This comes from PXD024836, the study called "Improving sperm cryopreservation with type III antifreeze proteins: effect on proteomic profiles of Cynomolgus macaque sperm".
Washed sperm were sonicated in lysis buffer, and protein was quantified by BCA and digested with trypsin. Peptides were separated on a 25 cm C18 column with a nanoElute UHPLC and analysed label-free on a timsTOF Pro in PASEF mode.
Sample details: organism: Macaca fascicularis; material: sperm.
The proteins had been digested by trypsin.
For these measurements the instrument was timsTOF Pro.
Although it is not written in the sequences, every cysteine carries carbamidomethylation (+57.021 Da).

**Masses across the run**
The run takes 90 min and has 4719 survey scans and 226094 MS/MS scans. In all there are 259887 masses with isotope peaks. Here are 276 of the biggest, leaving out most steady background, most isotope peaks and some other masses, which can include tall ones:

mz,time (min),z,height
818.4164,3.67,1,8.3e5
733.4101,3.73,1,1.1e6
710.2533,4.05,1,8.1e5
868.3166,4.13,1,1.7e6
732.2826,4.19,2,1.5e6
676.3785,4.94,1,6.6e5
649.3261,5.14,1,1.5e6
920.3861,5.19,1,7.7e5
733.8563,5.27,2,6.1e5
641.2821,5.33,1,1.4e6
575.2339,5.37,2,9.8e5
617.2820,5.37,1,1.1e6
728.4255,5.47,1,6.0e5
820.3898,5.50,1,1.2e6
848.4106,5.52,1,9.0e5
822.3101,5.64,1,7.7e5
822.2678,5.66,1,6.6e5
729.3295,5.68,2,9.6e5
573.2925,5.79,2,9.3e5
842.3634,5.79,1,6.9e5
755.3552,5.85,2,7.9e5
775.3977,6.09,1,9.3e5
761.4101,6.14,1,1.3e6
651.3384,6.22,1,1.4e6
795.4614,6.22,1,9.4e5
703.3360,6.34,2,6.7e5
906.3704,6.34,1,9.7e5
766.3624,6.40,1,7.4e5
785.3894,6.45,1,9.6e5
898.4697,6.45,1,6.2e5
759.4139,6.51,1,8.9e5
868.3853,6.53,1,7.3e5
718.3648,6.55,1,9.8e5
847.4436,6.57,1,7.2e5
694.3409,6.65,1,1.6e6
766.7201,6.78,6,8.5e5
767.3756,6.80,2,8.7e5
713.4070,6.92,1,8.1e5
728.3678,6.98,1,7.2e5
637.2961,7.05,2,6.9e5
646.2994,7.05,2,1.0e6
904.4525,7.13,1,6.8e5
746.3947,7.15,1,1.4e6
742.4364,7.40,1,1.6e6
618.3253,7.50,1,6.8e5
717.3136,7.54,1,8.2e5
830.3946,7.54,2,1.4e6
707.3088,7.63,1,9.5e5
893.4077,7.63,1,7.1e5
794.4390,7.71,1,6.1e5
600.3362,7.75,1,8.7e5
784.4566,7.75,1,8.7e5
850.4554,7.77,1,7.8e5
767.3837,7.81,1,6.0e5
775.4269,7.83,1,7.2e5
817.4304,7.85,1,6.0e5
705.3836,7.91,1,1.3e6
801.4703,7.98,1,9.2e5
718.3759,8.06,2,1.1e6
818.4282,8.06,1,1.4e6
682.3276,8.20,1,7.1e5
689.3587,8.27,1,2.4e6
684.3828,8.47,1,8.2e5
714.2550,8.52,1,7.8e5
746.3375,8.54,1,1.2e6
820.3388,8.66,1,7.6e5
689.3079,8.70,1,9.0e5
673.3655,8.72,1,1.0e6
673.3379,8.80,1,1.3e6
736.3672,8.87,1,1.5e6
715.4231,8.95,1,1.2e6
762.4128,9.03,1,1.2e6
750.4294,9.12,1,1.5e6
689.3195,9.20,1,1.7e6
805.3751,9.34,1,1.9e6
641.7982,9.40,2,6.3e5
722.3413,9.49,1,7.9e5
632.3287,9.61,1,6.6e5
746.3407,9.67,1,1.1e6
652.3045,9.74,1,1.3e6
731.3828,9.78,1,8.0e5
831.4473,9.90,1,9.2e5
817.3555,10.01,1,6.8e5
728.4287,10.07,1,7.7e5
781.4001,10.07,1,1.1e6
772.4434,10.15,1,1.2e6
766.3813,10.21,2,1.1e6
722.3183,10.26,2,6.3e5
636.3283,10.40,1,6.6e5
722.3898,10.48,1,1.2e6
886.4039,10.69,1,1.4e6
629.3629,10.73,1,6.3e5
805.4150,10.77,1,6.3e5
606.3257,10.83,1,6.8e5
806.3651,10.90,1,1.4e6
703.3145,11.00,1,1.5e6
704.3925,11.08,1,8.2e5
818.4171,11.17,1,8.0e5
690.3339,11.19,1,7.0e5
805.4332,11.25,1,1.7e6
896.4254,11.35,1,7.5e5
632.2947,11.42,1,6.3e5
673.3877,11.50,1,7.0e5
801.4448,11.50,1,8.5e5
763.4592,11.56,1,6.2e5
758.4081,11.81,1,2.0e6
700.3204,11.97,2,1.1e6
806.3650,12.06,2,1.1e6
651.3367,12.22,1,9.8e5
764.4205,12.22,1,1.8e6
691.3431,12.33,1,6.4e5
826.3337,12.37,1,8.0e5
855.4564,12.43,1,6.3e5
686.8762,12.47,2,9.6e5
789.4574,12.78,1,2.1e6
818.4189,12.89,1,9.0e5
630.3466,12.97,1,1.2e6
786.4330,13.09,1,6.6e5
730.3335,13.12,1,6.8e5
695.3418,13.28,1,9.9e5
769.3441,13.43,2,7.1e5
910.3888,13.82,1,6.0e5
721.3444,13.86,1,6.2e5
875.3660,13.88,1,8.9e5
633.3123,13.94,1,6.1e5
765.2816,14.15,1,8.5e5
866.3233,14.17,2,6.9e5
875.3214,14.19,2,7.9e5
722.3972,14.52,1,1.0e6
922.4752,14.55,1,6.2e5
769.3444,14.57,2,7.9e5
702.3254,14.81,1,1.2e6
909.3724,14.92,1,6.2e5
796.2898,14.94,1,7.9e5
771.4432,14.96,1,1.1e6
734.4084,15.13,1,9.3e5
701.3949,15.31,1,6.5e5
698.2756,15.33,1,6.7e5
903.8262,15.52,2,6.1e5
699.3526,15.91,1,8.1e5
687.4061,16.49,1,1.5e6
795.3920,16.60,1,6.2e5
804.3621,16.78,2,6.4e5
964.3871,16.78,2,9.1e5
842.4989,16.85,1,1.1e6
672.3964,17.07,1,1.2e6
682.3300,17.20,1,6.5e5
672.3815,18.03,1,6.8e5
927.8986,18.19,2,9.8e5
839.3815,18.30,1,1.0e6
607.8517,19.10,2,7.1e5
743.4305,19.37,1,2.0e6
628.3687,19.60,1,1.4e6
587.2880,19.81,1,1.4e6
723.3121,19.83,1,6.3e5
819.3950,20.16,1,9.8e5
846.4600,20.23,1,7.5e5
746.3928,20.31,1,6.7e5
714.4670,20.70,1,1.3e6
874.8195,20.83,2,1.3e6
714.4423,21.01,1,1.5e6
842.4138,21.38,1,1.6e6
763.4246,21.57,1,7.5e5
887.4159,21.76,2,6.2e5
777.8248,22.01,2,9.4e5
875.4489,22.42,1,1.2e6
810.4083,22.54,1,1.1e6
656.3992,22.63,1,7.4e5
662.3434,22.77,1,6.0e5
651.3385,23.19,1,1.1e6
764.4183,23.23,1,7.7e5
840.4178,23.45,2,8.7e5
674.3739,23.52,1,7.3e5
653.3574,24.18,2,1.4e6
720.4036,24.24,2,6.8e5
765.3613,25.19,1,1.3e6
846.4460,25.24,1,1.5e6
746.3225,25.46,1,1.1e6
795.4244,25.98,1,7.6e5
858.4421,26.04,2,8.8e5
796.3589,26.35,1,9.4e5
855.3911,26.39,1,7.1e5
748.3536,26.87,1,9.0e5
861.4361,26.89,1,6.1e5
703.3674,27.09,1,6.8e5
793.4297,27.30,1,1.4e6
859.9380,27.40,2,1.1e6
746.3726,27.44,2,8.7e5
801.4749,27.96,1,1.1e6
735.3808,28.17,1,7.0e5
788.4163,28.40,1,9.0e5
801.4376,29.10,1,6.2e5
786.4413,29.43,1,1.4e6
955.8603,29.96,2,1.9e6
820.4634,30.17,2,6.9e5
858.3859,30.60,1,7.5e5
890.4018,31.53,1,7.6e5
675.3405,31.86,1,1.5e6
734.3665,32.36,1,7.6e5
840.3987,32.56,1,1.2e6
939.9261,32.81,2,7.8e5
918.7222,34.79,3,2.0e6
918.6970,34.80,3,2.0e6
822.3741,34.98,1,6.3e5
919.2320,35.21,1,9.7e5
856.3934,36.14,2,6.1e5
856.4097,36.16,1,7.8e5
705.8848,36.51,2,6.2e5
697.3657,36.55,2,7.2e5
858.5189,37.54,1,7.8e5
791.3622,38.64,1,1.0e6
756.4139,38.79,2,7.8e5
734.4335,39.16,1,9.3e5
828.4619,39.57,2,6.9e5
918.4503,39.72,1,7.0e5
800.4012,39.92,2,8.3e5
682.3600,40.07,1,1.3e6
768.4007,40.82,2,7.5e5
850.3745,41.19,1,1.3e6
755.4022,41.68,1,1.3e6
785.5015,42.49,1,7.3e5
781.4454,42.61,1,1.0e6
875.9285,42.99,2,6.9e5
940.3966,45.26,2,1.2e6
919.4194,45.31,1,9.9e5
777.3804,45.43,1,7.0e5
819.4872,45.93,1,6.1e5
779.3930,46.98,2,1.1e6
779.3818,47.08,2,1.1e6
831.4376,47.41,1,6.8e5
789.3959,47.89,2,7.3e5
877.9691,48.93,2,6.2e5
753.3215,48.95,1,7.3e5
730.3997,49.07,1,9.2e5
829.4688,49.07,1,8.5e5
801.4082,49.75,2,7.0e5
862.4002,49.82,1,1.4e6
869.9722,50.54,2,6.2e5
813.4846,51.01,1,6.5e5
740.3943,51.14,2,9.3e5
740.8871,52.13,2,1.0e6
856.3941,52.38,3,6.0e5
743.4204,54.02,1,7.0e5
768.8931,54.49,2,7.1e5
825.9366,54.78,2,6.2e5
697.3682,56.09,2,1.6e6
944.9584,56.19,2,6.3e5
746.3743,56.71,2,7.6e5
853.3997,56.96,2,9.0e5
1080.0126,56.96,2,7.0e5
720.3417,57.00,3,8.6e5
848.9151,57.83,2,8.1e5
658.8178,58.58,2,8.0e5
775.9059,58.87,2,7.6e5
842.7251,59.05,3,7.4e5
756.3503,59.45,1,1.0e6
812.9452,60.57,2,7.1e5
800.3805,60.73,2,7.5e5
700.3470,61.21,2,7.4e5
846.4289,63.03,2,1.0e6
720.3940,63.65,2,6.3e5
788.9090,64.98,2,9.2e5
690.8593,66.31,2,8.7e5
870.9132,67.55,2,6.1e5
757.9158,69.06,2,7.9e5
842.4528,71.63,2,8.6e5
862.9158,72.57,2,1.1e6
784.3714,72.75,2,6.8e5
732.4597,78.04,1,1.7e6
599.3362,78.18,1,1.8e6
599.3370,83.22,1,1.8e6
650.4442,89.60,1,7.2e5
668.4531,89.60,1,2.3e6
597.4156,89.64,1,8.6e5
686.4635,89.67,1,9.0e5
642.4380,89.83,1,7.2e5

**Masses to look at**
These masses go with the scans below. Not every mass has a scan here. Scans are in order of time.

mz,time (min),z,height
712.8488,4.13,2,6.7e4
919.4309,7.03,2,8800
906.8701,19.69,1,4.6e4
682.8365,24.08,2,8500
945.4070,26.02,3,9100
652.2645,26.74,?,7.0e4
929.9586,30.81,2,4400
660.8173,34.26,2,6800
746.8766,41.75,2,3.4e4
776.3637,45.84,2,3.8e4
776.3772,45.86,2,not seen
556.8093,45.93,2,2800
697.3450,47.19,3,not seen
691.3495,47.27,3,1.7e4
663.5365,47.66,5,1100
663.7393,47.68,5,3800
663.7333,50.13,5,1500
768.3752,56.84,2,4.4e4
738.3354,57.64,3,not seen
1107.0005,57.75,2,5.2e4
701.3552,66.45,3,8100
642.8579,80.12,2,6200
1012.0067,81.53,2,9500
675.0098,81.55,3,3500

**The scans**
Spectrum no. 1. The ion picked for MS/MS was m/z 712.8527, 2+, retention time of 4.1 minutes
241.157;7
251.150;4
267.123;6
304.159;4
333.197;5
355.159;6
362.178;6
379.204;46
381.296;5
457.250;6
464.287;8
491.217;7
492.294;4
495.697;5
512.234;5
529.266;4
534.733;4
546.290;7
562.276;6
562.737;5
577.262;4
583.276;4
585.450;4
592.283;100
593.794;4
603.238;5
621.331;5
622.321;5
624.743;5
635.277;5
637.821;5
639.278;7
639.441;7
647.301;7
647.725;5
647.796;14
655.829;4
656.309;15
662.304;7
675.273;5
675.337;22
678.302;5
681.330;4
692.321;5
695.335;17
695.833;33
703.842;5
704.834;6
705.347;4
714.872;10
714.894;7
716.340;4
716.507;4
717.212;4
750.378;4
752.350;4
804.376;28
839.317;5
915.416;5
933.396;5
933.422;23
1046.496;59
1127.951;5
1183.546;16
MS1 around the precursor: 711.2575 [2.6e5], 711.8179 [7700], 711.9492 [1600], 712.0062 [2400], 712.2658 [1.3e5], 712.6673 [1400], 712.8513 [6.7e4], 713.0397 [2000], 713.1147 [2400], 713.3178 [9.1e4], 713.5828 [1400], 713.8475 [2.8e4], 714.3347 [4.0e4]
Assignment: LQHLEEENKER
How sure: very high
Fragment ions: 592.28 = y9(2+), 1046.50 = y8, 379.20 = b3, 804.38 = y6, 933.42 = y7, 675.34 = y5, 1183.55 = y9, 656.31 = y10(2+), 647.80 = y10-NH3(2+), 546.29 = y4, 647.30 = y10-H2O(2+), 362.18 = b3-NH3, 703.84 = precursor-H2O(2+), 621.33 = b5, 915.42 = y7-H2O, 583.28 = y9-H2O(2+), 304.16 = y2, 492.29 = b4, 251.15 = int. HL, 750.38 = b6, 529.27 = y4-NH3

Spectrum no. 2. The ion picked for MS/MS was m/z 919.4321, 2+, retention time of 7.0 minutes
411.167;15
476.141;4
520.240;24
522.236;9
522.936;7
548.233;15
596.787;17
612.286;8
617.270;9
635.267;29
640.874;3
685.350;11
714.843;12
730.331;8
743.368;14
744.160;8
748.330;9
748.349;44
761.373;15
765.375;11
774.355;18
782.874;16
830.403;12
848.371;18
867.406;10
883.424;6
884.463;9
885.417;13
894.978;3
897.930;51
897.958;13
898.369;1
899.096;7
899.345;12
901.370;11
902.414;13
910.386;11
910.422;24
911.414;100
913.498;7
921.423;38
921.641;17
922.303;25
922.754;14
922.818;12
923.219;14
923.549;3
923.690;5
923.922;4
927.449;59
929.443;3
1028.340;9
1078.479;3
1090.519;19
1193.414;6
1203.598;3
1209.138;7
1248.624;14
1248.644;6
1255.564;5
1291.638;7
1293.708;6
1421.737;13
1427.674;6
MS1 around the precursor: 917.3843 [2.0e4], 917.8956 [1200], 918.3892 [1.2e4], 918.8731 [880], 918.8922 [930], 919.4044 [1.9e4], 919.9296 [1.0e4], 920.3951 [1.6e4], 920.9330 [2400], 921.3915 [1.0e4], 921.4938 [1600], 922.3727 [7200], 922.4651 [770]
Assignment: CLHHSIYPSPGNK(carb)ER
How sure: high
Fragment ions: 911.41 = b7, 927.45 = y8, 748.35 = b6, 635.27 = b5, 910.42 = precursor-H2O(2+), 520.24 = a4, 1090.52 = y9, 774.36 = y13-NH3(2+), 596.79 = b10(2+), 782.87 = y13(2+), 548.23 = b4, 743.37 = y6, 830.40 = y7, 730.33 = b6-H2O, 1427.67 = y12, 1203.60 = y10

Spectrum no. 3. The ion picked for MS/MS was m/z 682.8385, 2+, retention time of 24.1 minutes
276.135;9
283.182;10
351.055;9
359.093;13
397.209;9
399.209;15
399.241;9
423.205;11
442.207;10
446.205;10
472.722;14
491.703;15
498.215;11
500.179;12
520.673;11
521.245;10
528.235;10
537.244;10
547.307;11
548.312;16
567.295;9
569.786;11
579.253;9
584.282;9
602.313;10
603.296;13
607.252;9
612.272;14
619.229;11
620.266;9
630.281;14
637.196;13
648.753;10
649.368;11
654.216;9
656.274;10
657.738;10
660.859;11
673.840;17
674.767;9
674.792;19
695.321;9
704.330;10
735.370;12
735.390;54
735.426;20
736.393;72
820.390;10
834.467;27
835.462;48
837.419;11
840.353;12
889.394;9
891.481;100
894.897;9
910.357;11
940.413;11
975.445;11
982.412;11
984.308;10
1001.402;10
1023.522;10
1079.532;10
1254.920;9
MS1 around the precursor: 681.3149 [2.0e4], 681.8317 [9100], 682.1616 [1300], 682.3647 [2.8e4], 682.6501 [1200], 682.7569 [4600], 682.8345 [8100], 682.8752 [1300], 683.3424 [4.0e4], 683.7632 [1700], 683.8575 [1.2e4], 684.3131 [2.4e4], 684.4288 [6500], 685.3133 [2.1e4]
Assignment: LGDGMGVSTVTATR
How sure: high
Fragment ions: 891.48 = y9, 735.39 = y7, 834.47 = y8, 673.84 = precursor-H2O(2+), 612.27 = b7-H2O, 630.28 = b7, 547.31 = y5, 1079.53 = y11

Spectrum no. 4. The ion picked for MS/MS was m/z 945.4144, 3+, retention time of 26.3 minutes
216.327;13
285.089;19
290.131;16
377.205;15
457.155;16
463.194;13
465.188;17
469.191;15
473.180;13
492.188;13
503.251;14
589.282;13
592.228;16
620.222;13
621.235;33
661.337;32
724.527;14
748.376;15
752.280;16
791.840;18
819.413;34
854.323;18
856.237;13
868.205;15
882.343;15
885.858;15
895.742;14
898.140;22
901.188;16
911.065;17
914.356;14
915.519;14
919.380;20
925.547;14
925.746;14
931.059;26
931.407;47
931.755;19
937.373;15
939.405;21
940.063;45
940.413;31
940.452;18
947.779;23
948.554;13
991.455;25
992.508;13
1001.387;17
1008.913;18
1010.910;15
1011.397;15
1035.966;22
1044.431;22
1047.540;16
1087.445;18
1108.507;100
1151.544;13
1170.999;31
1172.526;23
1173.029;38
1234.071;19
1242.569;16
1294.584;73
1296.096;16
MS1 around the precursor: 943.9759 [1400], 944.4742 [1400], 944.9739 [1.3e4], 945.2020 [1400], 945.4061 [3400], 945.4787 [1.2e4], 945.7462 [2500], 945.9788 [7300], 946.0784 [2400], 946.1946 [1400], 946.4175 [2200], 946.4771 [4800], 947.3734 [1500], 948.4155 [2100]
Assignment: SCSGVEFSTSGHAYTDTGK(carb)ASGNLETK
How sure: very low
Fragment ions: 1173.03 = y22(2+) isotope, 819.41 = y8, 661.34 = y6, 1172.53 = y22(2+), 939.41 = precursor-H2O(3+), 940.45 = y18(2+), 1087.45 = b21(2+), 854.32 = b8, 1047.54 = y10, 937.37 = b9-H2O, 377.21 = y3, 748.38 = y7, 620.22 = b6, 473.18 = b5-H2O

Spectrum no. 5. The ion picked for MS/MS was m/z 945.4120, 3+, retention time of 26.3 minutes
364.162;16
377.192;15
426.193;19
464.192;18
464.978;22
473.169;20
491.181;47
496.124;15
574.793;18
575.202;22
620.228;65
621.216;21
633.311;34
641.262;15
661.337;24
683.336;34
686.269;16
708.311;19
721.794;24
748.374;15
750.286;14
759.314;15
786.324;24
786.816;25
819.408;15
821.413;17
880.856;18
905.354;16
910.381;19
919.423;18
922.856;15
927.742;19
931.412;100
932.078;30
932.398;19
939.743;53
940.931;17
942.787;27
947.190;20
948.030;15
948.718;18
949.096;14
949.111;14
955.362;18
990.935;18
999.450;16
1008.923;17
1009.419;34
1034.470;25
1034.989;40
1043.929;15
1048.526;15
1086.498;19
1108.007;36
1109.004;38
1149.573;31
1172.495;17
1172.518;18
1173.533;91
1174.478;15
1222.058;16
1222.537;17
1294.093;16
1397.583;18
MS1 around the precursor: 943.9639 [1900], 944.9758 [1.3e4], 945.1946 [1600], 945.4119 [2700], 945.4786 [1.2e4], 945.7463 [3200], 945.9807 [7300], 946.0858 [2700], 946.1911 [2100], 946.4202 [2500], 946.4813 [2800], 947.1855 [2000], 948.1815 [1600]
Assignment: no confident match

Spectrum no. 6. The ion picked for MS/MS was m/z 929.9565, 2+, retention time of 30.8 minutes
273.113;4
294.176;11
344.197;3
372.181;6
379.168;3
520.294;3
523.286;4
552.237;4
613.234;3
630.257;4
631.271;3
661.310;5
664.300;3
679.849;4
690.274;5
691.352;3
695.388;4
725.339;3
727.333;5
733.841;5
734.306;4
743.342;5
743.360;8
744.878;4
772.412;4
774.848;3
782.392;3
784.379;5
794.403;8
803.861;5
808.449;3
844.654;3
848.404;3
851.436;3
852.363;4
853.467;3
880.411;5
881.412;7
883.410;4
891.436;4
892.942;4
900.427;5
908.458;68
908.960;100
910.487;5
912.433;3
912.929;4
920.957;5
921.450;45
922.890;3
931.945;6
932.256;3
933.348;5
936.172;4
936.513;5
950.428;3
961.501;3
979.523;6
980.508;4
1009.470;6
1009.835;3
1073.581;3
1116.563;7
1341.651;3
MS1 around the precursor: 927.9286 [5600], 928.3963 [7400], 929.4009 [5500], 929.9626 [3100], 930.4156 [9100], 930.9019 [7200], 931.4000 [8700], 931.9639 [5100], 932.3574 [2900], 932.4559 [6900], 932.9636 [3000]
Assignment: no confident match

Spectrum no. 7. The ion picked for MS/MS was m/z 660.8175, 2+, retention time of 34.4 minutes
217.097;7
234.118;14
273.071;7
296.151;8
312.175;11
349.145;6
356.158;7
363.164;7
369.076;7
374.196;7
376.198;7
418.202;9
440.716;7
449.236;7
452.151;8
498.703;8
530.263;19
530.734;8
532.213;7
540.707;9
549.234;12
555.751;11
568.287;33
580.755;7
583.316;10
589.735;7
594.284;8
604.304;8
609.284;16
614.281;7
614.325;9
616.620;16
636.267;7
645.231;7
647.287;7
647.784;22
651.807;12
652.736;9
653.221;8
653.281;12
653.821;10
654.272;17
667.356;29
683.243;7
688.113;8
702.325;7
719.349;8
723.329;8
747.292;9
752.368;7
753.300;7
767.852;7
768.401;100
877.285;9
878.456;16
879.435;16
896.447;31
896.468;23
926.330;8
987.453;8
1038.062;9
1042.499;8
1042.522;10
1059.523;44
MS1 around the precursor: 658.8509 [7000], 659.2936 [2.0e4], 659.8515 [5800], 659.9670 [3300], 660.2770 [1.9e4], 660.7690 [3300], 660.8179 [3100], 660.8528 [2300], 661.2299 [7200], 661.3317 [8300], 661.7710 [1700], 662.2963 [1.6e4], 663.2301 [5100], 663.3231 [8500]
Assignment: NFYQTVQQHR
How sure: very high
Fragment ions: 768.40 = y6, 1059.52 = y8, 568.29 = y4, 667.36 = y5, 896.47 = y7, 530.26 = y8(2+), 654.27 = b5, 879.44 = y7-NH3, 878.46 = y7-H2O, 234.12 = a2, 651.81 = precursor-H2O(2+), 312.18 = y2, 1042.50 = y8-NH3, 636.27 = b5-H2O

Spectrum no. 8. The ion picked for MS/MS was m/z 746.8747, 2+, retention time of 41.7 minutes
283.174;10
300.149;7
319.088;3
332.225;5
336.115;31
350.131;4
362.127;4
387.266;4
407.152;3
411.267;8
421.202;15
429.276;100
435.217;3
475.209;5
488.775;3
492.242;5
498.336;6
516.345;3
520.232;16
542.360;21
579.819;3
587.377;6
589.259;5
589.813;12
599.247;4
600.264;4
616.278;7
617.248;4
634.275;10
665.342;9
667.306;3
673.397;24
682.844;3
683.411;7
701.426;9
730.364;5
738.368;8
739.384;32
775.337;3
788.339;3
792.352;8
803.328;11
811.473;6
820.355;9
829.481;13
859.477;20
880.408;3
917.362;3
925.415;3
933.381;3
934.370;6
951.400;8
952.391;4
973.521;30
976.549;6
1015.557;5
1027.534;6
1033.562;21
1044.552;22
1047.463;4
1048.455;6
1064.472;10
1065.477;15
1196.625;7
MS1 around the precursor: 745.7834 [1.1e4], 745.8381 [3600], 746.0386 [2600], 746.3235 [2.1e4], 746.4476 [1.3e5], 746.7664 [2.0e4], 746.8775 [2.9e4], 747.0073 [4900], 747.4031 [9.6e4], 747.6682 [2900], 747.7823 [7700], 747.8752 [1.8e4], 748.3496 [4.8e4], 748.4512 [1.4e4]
Assignment: YGDLANWMIPGKK
How sure: very high
Fragment ions: 429.28 = y4, 336.12 = b3, 973.52 = y8, 673.40 = y6, 1044.55 = y9, 542.36 = y5, 859.48 = y7, 520.23 = b5, 803.33 = b7-NH3, 1064.47 = b9, 283.17 = int. PGK, 634.28 = b6, 820.36 = b7, 665.34 = y12(2+), 411.27 = y4-H2O, 738.37 = precursor-NH3(2+), 951.40 = b8, 792.35 = a7, 300.15 = int. DLA, 1027.53 = y9-NH3, 934.37 = b8-NH3, 492.24 = a5, 332.23 = y3, 617.25 = b6-NH3, 933.38 = b8-H2O

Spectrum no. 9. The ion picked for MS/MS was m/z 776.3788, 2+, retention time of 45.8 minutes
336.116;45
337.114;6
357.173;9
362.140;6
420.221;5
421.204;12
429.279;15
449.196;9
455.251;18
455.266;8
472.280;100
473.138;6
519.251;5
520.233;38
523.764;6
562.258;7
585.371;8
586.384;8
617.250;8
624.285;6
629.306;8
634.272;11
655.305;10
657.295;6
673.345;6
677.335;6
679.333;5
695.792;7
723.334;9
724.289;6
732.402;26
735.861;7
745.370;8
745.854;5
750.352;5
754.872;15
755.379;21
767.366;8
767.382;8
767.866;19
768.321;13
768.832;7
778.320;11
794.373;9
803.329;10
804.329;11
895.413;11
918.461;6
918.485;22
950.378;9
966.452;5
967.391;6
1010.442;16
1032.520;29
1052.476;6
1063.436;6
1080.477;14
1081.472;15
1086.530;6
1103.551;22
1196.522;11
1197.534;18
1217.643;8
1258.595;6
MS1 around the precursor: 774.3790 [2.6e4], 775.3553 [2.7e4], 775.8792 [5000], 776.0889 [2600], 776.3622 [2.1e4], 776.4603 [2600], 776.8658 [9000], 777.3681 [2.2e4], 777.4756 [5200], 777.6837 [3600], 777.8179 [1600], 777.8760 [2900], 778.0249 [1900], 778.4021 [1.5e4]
Relative to scan 8, this peptide measures about 59.01 Da heavier. Recurring here: scan 8's b3, b5 and b6. Moved by the same mass: scan 8's y6 to 732.40, y7 to 918.49, y8 to 1032.52, y9 to 1103.55.
Assignment: YGDLANWM(ox)IPGK(carb)K
How sure: high
Fragment ions: 472.28 = y4, 336.12 = b3, 520.23 = b5, 1032.52 = y8, 732.40 = y6, 1103.55 = y9, 918.49 = y7, 767.87 = precursor-NH3(2+), 1081.47 = b9 isotope, 1080.48 = b9, 421.20 = a4, 634.27 = b6, 803.33 = b7-NH3, 357.17 = int. GDLA, 950.38 = b8-NH3, 449.20 = b4, 617.25 = b6-NH3, 585.37 = y5, 455.27 = y4-NH3, 767.38 = precursor-H2O(2+), 1063.44 = b9-NH3, 967.39 = b8, 1052.48 = a9, 1086.53 = y9-NH3

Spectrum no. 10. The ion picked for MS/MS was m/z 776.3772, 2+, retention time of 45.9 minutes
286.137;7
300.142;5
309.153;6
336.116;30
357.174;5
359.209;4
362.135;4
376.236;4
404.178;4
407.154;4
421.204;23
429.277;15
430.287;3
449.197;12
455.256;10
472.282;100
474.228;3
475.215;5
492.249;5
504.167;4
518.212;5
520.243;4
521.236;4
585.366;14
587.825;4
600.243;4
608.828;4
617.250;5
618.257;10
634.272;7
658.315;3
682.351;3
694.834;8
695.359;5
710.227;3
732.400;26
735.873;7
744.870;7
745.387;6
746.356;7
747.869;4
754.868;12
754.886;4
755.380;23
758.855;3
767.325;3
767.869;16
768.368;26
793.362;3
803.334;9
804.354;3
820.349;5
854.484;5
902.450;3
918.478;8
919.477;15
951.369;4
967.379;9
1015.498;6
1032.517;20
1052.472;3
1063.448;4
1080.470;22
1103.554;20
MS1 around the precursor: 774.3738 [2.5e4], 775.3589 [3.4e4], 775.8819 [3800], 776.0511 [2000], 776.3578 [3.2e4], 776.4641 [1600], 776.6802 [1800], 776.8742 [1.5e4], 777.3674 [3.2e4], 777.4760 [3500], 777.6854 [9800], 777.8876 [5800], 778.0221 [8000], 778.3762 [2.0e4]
Same precursor as scan 9 and at about the same time. The peaks in common include scan 9's b8, b9, y4, y5, y6, y7, y8 and y9.
Assignment: YGDLANWM(ox)IPGK(carb)K
How sure: high
Fragment ions: 472.28 = y4, 336.12 = b3, 732.40 = y6, 768.37 = precursor-NH3(2+) isotope, 421.20 = a4, 1080.47 = b9, 1032.52 = y8, 1103.55 = y9, 767.87 = precursor-NH3(2+), 585.37 = y5, 449.20 = b4, 455.26 = y4-NH3, 967.38 = b8, 803.33 = b7-NH3, 918.48 = y7, 694.83 = y12(2+), 634.27 = b6, 286.14 = int. GDL, 1015.50 = y8-NH3, 617.25 = b6-NH3, 854.48 = y7-CH4SO, 820.35 = b7, 357.17 = int. GDLA, 520.24 = b5, 608.83 = y10(2+), 1063.45 = b9-NH3, 1052.47 = a9

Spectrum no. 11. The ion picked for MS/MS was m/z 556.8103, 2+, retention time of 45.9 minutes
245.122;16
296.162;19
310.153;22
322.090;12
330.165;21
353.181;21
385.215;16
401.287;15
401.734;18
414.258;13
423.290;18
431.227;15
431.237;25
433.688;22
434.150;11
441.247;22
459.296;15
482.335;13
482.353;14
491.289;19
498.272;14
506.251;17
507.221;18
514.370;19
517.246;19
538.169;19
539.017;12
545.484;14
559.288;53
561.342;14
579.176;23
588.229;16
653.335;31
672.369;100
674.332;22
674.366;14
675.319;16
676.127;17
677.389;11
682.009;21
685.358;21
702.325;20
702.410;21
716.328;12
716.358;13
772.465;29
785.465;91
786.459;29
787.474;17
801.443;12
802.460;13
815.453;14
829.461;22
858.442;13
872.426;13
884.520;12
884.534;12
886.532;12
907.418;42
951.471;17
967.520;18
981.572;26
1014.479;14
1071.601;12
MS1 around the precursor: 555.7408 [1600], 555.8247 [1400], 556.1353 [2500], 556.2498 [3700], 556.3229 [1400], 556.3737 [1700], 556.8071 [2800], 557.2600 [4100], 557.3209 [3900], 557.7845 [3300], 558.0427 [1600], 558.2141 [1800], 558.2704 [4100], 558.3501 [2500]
Assignment: MPVLLQGQAR
How sure: very high
Fragment ions: 672.37 = y6, 785.47 = y7, 559.29 = y5, 981.57 = y9, 431.24 = y4, 441.25 = b4, 310.15 = b3-H2O, 491.29 = y9(2+), 423.29 = int. PVLL, 884.53 = y8

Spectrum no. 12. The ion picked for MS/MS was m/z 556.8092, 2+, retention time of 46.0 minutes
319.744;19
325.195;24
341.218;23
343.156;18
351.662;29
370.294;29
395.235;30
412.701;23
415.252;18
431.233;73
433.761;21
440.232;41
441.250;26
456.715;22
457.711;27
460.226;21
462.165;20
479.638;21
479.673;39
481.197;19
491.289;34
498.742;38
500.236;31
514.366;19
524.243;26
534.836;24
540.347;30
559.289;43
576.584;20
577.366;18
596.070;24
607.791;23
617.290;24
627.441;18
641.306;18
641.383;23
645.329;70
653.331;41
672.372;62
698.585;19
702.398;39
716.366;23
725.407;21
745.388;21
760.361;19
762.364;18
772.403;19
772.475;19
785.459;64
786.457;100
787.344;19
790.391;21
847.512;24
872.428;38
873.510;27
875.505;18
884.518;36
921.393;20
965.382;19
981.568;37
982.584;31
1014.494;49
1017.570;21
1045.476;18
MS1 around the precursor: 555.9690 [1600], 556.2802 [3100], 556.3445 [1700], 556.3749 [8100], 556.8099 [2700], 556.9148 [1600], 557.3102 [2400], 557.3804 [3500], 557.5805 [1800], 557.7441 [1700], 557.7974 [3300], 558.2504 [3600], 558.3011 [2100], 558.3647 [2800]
Same precursor as scan 11 and at about the same time. Shared peaks include that scan's b4, y4, y5, y6, y7, y8, y9 and y9(2+).
Assignment: MPVLLQGQAR
How sure: very high
Fragment ions: 431.23 = y4, 785.46 = y7, 672.37 = y6, 559.29 = y5, 981.57 = y9, 884.52 = y8, 491.29 = y9(2+), 441.25 = b4

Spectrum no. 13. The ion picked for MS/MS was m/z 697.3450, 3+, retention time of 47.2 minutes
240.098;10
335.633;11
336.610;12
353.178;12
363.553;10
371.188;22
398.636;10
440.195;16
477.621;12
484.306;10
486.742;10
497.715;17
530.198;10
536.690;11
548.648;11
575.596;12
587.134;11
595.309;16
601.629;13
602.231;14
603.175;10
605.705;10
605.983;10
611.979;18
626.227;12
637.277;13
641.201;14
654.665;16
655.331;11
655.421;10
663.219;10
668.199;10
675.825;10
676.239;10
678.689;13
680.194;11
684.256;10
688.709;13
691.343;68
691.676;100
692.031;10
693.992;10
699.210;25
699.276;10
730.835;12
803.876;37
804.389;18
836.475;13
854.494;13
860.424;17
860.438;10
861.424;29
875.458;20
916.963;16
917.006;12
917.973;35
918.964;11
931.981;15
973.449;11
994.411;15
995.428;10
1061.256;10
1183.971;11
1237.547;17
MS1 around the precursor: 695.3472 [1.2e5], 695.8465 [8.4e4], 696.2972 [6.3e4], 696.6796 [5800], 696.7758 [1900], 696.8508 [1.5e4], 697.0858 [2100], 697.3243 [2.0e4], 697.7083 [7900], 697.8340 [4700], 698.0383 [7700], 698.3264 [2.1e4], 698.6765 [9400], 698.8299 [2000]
Assignment: EQLIEKLIEDDKNSQCK
How sure: high
Fragment ions: 691.68 = precursor-NH3(3+), 691.34 = precursor-H2O(3+), 803.88 = y13(2+), 371.19 = b3, 497.72 = y8(2+), 595.31 = b5-H2O, 916.96 = y15(2+), 440.20 = y7(2+), 994.41 = y8, 836.48 = b7-H2O, 854.49 = b7, 353.18 = b3-H2O, 730.84 = y12-NH3(2+), 655.33 = b11-NH3(2+), 484.31 = int. LIEK, 240.10 = b2-H2O, 860.44 = y14(2+)

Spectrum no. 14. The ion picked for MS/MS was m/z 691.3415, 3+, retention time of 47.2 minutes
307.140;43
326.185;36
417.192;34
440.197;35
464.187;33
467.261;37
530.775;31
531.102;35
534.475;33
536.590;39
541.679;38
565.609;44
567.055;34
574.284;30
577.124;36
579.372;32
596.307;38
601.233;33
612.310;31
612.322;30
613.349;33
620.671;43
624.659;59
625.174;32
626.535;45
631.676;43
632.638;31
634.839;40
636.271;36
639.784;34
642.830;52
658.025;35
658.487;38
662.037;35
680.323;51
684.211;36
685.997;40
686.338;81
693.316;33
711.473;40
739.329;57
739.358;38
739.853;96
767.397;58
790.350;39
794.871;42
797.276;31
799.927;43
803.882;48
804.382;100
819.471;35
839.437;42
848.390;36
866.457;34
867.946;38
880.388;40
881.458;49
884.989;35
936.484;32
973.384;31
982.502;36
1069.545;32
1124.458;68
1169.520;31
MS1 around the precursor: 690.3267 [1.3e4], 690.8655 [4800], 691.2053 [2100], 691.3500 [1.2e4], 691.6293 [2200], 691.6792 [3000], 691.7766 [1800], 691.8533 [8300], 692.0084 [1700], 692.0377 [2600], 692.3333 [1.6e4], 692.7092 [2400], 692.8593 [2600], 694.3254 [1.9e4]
Assignment: (pyro)-EQLIEKLIEDDKNSQCK
How sure: very low
Fragment ions: 803.88 = y13(2+), 307.14 = y2, 794.87 = y13-H2O(2+), 739.36 = y12(2+), 636.27 = y5, 440.20 = y7(2+)

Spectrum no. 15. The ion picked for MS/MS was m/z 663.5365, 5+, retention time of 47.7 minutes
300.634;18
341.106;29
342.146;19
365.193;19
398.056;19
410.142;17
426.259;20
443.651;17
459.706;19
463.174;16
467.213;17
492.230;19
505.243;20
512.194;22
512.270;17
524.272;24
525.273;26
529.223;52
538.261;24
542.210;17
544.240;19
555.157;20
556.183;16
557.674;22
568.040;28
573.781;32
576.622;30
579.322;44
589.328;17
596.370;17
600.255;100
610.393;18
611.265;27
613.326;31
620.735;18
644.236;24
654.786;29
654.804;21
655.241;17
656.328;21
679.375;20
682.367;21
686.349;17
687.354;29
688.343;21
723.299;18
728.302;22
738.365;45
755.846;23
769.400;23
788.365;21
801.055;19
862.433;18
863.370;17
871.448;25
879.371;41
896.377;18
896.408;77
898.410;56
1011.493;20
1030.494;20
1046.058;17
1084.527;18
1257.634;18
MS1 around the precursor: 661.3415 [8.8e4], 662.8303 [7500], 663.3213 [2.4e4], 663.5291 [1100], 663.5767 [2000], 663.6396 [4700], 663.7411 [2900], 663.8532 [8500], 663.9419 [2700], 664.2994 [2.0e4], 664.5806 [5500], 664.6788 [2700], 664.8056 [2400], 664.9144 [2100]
Assignment: KLNPEWFDVKPTVGEVTLNHLPAQACGHR
How sure: moderate
Fragment ions: 600.26 = y5, 896.41 = y8, 529.22 = y4, 573.78 = y10(2+), 687.35 = y12(2+), 525.27 = y14(3+), 871.45 = y16-H2O(2+), 769.40 = b13-NH3(2+), 512.19 = y4-NH3, 1030.49 = b8, 365.19 = int. LNH, 862.43 = b15-NH3(2+), 300.63 = y5(2+), 686.35 = y19(3+)

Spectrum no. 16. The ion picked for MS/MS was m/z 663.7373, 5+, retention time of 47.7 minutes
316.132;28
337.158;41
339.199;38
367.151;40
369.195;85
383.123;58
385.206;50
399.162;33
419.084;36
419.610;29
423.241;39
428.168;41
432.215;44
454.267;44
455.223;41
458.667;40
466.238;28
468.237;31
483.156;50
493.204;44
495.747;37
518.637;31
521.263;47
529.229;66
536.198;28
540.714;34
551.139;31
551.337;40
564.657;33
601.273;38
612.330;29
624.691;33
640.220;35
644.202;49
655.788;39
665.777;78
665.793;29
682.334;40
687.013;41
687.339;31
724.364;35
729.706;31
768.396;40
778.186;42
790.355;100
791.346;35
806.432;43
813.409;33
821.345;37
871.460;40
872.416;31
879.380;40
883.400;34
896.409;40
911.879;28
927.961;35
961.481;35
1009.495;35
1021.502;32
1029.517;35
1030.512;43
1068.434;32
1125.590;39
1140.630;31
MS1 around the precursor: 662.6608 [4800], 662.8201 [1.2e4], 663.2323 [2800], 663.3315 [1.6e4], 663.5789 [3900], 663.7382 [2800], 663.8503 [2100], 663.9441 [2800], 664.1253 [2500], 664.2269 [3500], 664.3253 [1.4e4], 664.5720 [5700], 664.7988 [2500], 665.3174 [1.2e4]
Assignment: KLNPEWFDVKPTVGEVTLNHLPAQACGHR as its M+1 isotope
How sure: high
Fragment ions: 369.20 = y3, 529.23 = y4, 1030.51 = b8, 806.43 = b14(2+), 896.41 = y8, 768.40 = b6, 879.38 = y8-NH3, 339.20 = b3-NH3, 1009.50 = y9, 687.34 = y12(2+)

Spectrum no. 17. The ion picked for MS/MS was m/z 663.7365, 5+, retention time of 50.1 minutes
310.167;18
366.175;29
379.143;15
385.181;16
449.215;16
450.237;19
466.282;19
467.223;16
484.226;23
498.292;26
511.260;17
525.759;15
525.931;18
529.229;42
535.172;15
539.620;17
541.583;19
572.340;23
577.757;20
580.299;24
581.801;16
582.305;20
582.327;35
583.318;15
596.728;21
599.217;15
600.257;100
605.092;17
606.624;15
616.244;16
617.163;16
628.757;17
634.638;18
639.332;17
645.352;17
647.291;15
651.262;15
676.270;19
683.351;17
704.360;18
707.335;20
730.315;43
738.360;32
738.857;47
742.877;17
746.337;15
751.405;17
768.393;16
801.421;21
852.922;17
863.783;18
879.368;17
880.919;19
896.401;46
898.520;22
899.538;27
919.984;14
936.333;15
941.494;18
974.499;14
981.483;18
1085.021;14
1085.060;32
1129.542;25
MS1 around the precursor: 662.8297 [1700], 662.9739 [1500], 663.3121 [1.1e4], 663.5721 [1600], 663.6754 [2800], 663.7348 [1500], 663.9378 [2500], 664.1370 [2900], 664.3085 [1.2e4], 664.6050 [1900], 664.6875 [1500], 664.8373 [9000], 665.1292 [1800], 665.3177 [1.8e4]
Assignment: KLNPEWFDVKPTVGEVTLN(deam)HLPAQACGHR
How sure: moderate
Fragment ions: 600.26 = y5, 738.86 = y13(2+) isotope, 896.40 = y8, 529.23 = y4, 582.33 = b5, 1085.06 = b19(2+), 738.36 = y13(2+), 366.18 = int. LN(deam)H, 1129.54 = y10-NH3, 880.92 = y16(2+), 879.37 = y8-NH3, 467.22 = int. TLN(deam)H, 768.39 = b6, 1085.02 = y20-NH3(2+)

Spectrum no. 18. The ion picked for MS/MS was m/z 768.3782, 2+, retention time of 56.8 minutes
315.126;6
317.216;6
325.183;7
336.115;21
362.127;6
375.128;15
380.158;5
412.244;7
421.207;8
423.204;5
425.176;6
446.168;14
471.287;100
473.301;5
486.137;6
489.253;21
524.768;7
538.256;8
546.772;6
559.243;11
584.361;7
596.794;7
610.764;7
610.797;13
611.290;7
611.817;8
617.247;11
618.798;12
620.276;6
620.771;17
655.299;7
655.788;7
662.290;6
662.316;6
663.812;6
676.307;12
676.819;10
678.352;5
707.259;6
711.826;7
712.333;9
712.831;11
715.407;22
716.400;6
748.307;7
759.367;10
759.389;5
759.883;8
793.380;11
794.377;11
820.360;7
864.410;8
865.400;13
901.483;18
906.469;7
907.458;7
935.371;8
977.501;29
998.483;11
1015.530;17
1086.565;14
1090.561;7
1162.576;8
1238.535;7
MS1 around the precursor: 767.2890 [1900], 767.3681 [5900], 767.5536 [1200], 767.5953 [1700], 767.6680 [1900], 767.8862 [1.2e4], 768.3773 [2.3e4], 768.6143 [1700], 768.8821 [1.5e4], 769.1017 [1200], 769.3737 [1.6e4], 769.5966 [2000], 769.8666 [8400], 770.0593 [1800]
Assignment: unknown

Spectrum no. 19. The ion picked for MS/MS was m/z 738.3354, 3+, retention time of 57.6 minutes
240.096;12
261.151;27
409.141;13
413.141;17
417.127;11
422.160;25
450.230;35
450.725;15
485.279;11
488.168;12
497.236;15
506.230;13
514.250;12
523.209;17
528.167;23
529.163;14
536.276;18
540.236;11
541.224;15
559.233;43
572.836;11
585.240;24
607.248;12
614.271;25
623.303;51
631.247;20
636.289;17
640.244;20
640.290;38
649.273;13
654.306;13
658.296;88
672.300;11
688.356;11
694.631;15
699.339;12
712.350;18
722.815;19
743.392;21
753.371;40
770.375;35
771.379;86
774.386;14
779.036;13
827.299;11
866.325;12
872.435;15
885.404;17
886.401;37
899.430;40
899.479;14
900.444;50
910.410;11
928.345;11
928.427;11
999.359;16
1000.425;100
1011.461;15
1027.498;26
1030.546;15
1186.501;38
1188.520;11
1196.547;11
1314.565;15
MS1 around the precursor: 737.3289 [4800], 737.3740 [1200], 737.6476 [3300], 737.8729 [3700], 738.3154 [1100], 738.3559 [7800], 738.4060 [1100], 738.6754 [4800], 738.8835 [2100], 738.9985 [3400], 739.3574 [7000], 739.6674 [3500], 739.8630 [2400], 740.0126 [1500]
Assignment: VPDGSTTLQQWDDFSQFNK
How sure: very high
Fragment ions: 1000.43 = y8, 658.30 = b7, 771.38 = b8, 623.30 = y5, 559.23 = int. PDGSTT, 753.37 = b8-H2O, 899.43 = b9, 1186.50 = y9, 640.29 = b7-H2O, 770.38 = y6, 261.15 = y2, 1027.50 = b10, 585.24 = y9-NH3(2+), 536.28 = y4, 885.40 = y7, 1314.57 = y10, 649.27 = y10-NH3(2+), 1196.55 = b11-NH3

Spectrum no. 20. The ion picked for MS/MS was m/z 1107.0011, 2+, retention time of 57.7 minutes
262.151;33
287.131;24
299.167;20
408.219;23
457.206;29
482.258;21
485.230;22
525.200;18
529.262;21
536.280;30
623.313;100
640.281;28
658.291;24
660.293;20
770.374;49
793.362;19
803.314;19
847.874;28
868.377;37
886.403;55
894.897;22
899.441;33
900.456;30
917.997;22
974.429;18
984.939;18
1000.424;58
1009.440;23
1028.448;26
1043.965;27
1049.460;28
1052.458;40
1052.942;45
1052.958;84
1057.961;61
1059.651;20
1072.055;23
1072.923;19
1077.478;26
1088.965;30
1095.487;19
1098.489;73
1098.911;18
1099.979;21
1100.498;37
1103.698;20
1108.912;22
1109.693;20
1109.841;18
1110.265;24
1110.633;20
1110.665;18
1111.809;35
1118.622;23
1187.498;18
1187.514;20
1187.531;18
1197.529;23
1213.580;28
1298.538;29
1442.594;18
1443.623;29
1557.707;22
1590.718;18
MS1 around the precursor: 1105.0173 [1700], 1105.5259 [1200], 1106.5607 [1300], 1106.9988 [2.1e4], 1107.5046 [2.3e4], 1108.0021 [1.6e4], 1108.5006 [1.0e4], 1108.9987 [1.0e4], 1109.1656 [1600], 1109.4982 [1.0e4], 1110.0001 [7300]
Same neutral mass as scan 19, in a different charge state and at about the same time. The peaks in common include scan 19's b7, b9, y4, y5, y6 and y8.
Assignment: VPDGSTTLQQWDDFSQFNK
How sure: high
Fragment ions: 623.31 = y5, 1098.49 = precursor-NH3(2+), 1000.42 = y8, 770.37 = y6, 868.38 = y7-NH3, 899.44 = b9, 536.28 = y4, 1443.62 = b13, 640.28 = b7-H2O, 1213.58 = b11, 658.29 = b7, 408.22 = y3, 1590.72 = b14

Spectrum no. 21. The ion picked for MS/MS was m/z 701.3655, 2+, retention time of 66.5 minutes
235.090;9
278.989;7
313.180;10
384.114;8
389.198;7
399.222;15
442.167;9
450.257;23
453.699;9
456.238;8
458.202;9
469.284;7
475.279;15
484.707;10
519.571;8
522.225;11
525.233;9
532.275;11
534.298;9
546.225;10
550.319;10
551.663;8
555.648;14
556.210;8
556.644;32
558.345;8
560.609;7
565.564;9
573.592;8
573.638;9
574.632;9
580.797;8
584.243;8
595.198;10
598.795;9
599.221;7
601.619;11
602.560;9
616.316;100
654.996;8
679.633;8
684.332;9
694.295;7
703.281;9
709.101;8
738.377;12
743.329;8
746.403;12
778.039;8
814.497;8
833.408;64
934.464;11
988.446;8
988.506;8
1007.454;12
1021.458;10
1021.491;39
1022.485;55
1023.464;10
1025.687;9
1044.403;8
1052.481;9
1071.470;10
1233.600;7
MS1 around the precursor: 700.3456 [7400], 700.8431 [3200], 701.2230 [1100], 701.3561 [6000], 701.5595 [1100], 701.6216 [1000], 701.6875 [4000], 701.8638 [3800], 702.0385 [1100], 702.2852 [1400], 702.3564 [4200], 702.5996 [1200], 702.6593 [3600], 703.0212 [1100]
Assignment: GLPISTPCTTINK
How sure: high
Fragment ions: 616.32 = y11(2+), 833.41 = y7, 1021.49 = y9, 475.28 = y4, 399.22 = int. PIST, 934.46 = y8

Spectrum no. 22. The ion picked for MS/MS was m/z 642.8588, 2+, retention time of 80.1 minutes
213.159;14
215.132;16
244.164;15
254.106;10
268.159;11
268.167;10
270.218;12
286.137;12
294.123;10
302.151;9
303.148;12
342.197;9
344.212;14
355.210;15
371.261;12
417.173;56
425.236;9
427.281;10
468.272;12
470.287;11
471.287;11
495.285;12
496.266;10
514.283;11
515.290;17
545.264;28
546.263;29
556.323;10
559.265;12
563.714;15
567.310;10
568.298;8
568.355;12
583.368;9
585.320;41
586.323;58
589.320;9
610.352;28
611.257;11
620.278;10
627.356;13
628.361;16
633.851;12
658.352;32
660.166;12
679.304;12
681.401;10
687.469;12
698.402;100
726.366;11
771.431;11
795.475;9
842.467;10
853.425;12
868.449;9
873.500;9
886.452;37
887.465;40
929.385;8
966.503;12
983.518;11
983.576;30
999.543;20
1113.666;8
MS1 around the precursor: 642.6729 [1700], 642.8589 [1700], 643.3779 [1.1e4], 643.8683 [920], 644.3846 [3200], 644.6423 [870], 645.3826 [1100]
Assignment: ATILDIIKDPW
How sure: very high
Fragment ions: 417.17 = y3, 886.45 = y7, 658.35 = y5, 983.58 = b9, 545.26 = y4, 999.54 = y8, 627.36 = b6, 633.85 = precursor-H2O(2+), 771.43 = y6, 514.28 = b5, 496.27 = b5-H2O, 268.17 = b3-H2O, 342.20 = int. ILD, 868.45 = y7-H2O, 302.15 = y2

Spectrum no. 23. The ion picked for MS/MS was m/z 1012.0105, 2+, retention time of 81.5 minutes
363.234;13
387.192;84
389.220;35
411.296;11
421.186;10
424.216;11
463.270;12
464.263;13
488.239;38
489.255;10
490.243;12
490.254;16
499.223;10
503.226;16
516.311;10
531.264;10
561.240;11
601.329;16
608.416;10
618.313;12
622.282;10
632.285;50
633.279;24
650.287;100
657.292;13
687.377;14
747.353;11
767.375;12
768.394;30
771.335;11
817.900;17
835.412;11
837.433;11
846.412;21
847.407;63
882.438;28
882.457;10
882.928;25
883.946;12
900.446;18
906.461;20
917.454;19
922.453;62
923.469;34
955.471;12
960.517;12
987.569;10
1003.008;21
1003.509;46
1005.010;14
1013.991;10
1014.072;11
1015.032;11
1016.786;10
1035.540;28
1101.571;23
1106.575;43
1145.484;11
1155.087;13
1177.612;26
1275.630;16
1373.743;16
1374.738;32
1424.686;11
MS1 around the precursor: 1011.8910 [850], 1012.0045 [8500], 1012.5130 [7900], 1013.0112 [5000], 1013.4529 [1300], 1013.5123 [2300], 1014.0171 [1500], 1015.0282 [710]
Assignment: LFGATCPVAALSSFLTPDR
How sure: very high
Fragment ions: 650.29 = b6, 387.19 = y3, 922.45 = y8, 632.29 = b6-H2O, 1003.51 = precursor-NH3(2+), 1106.58 = y10, 488.24 = y4, 389.22 = b4, 1035.54 = y9, 1177.61 = y11, 1101.57 = b11, 846.41 = b8, 1003.01 = precursor-H2O(2+), 917.45 = b9, 817.90 = y15(2+), 490.25 = b5, 1373.74 = y13, 601.33 = y5, 1275.63 = b13, 687.38 = y13(2+), 767.38 = y14(2+), 955.47 = y18(2+), 835.41 = y7, 747.35 = b7

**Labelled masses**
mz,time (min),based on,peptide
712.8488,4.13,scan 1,LQHLEEENKER
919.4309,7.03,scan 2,CLHHSIYPSPGNK(carb)ER
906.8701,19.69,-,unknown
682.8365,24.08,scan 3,LGDGMGVSTVTATR
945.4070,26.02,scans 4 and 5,SCSGVEFSTSGHAYTDTGK(carb)ASGNLETK (only a guess)
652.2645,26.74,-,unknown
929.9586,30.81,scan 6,unknown
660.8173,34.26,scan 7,NFYQTVQQHR
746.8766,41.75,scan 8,YGDLANWMIPGKK
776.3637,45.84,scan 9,YGDLANWM(ox)IPGK(carb)K
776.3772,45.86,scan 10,YGDLANWM(ox)IPGK(carb)K
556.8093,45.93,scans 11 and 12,MPVLLQGQAR
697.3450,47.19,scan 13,EQLIEKLIEDDKNSQCK
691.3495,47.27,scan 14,(pyro)-EQLIEKLIEDDKNSQCK (only a guess)
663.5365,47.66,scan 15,KLNPEWFDVKPTVGEVTLNHLPAQACGHR (uncertain)
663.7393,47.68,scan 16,KLNPEWFDVKPTVGEVTLNHLPAQACGHR as its M+1 isotope
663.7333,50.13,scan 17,KLNPEWFDVKPTVGEVTLN(deam)HLPAQACGHR (uncertain)
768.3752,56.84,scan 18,unknown
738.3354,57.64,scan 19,VPDGSTTLQQWDDFSQFNK
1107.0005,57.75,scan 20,VPDGSTTLQQWDDFSQFNK
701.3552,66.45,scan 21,GLPISTPCTTINK
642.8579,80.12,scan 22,ATILDIIKDPW
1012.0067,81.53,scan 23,LFGATCPVAALSSFLTPDR
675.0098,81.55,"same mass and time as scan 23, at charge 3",LFGATCPVAALSSFLTPDR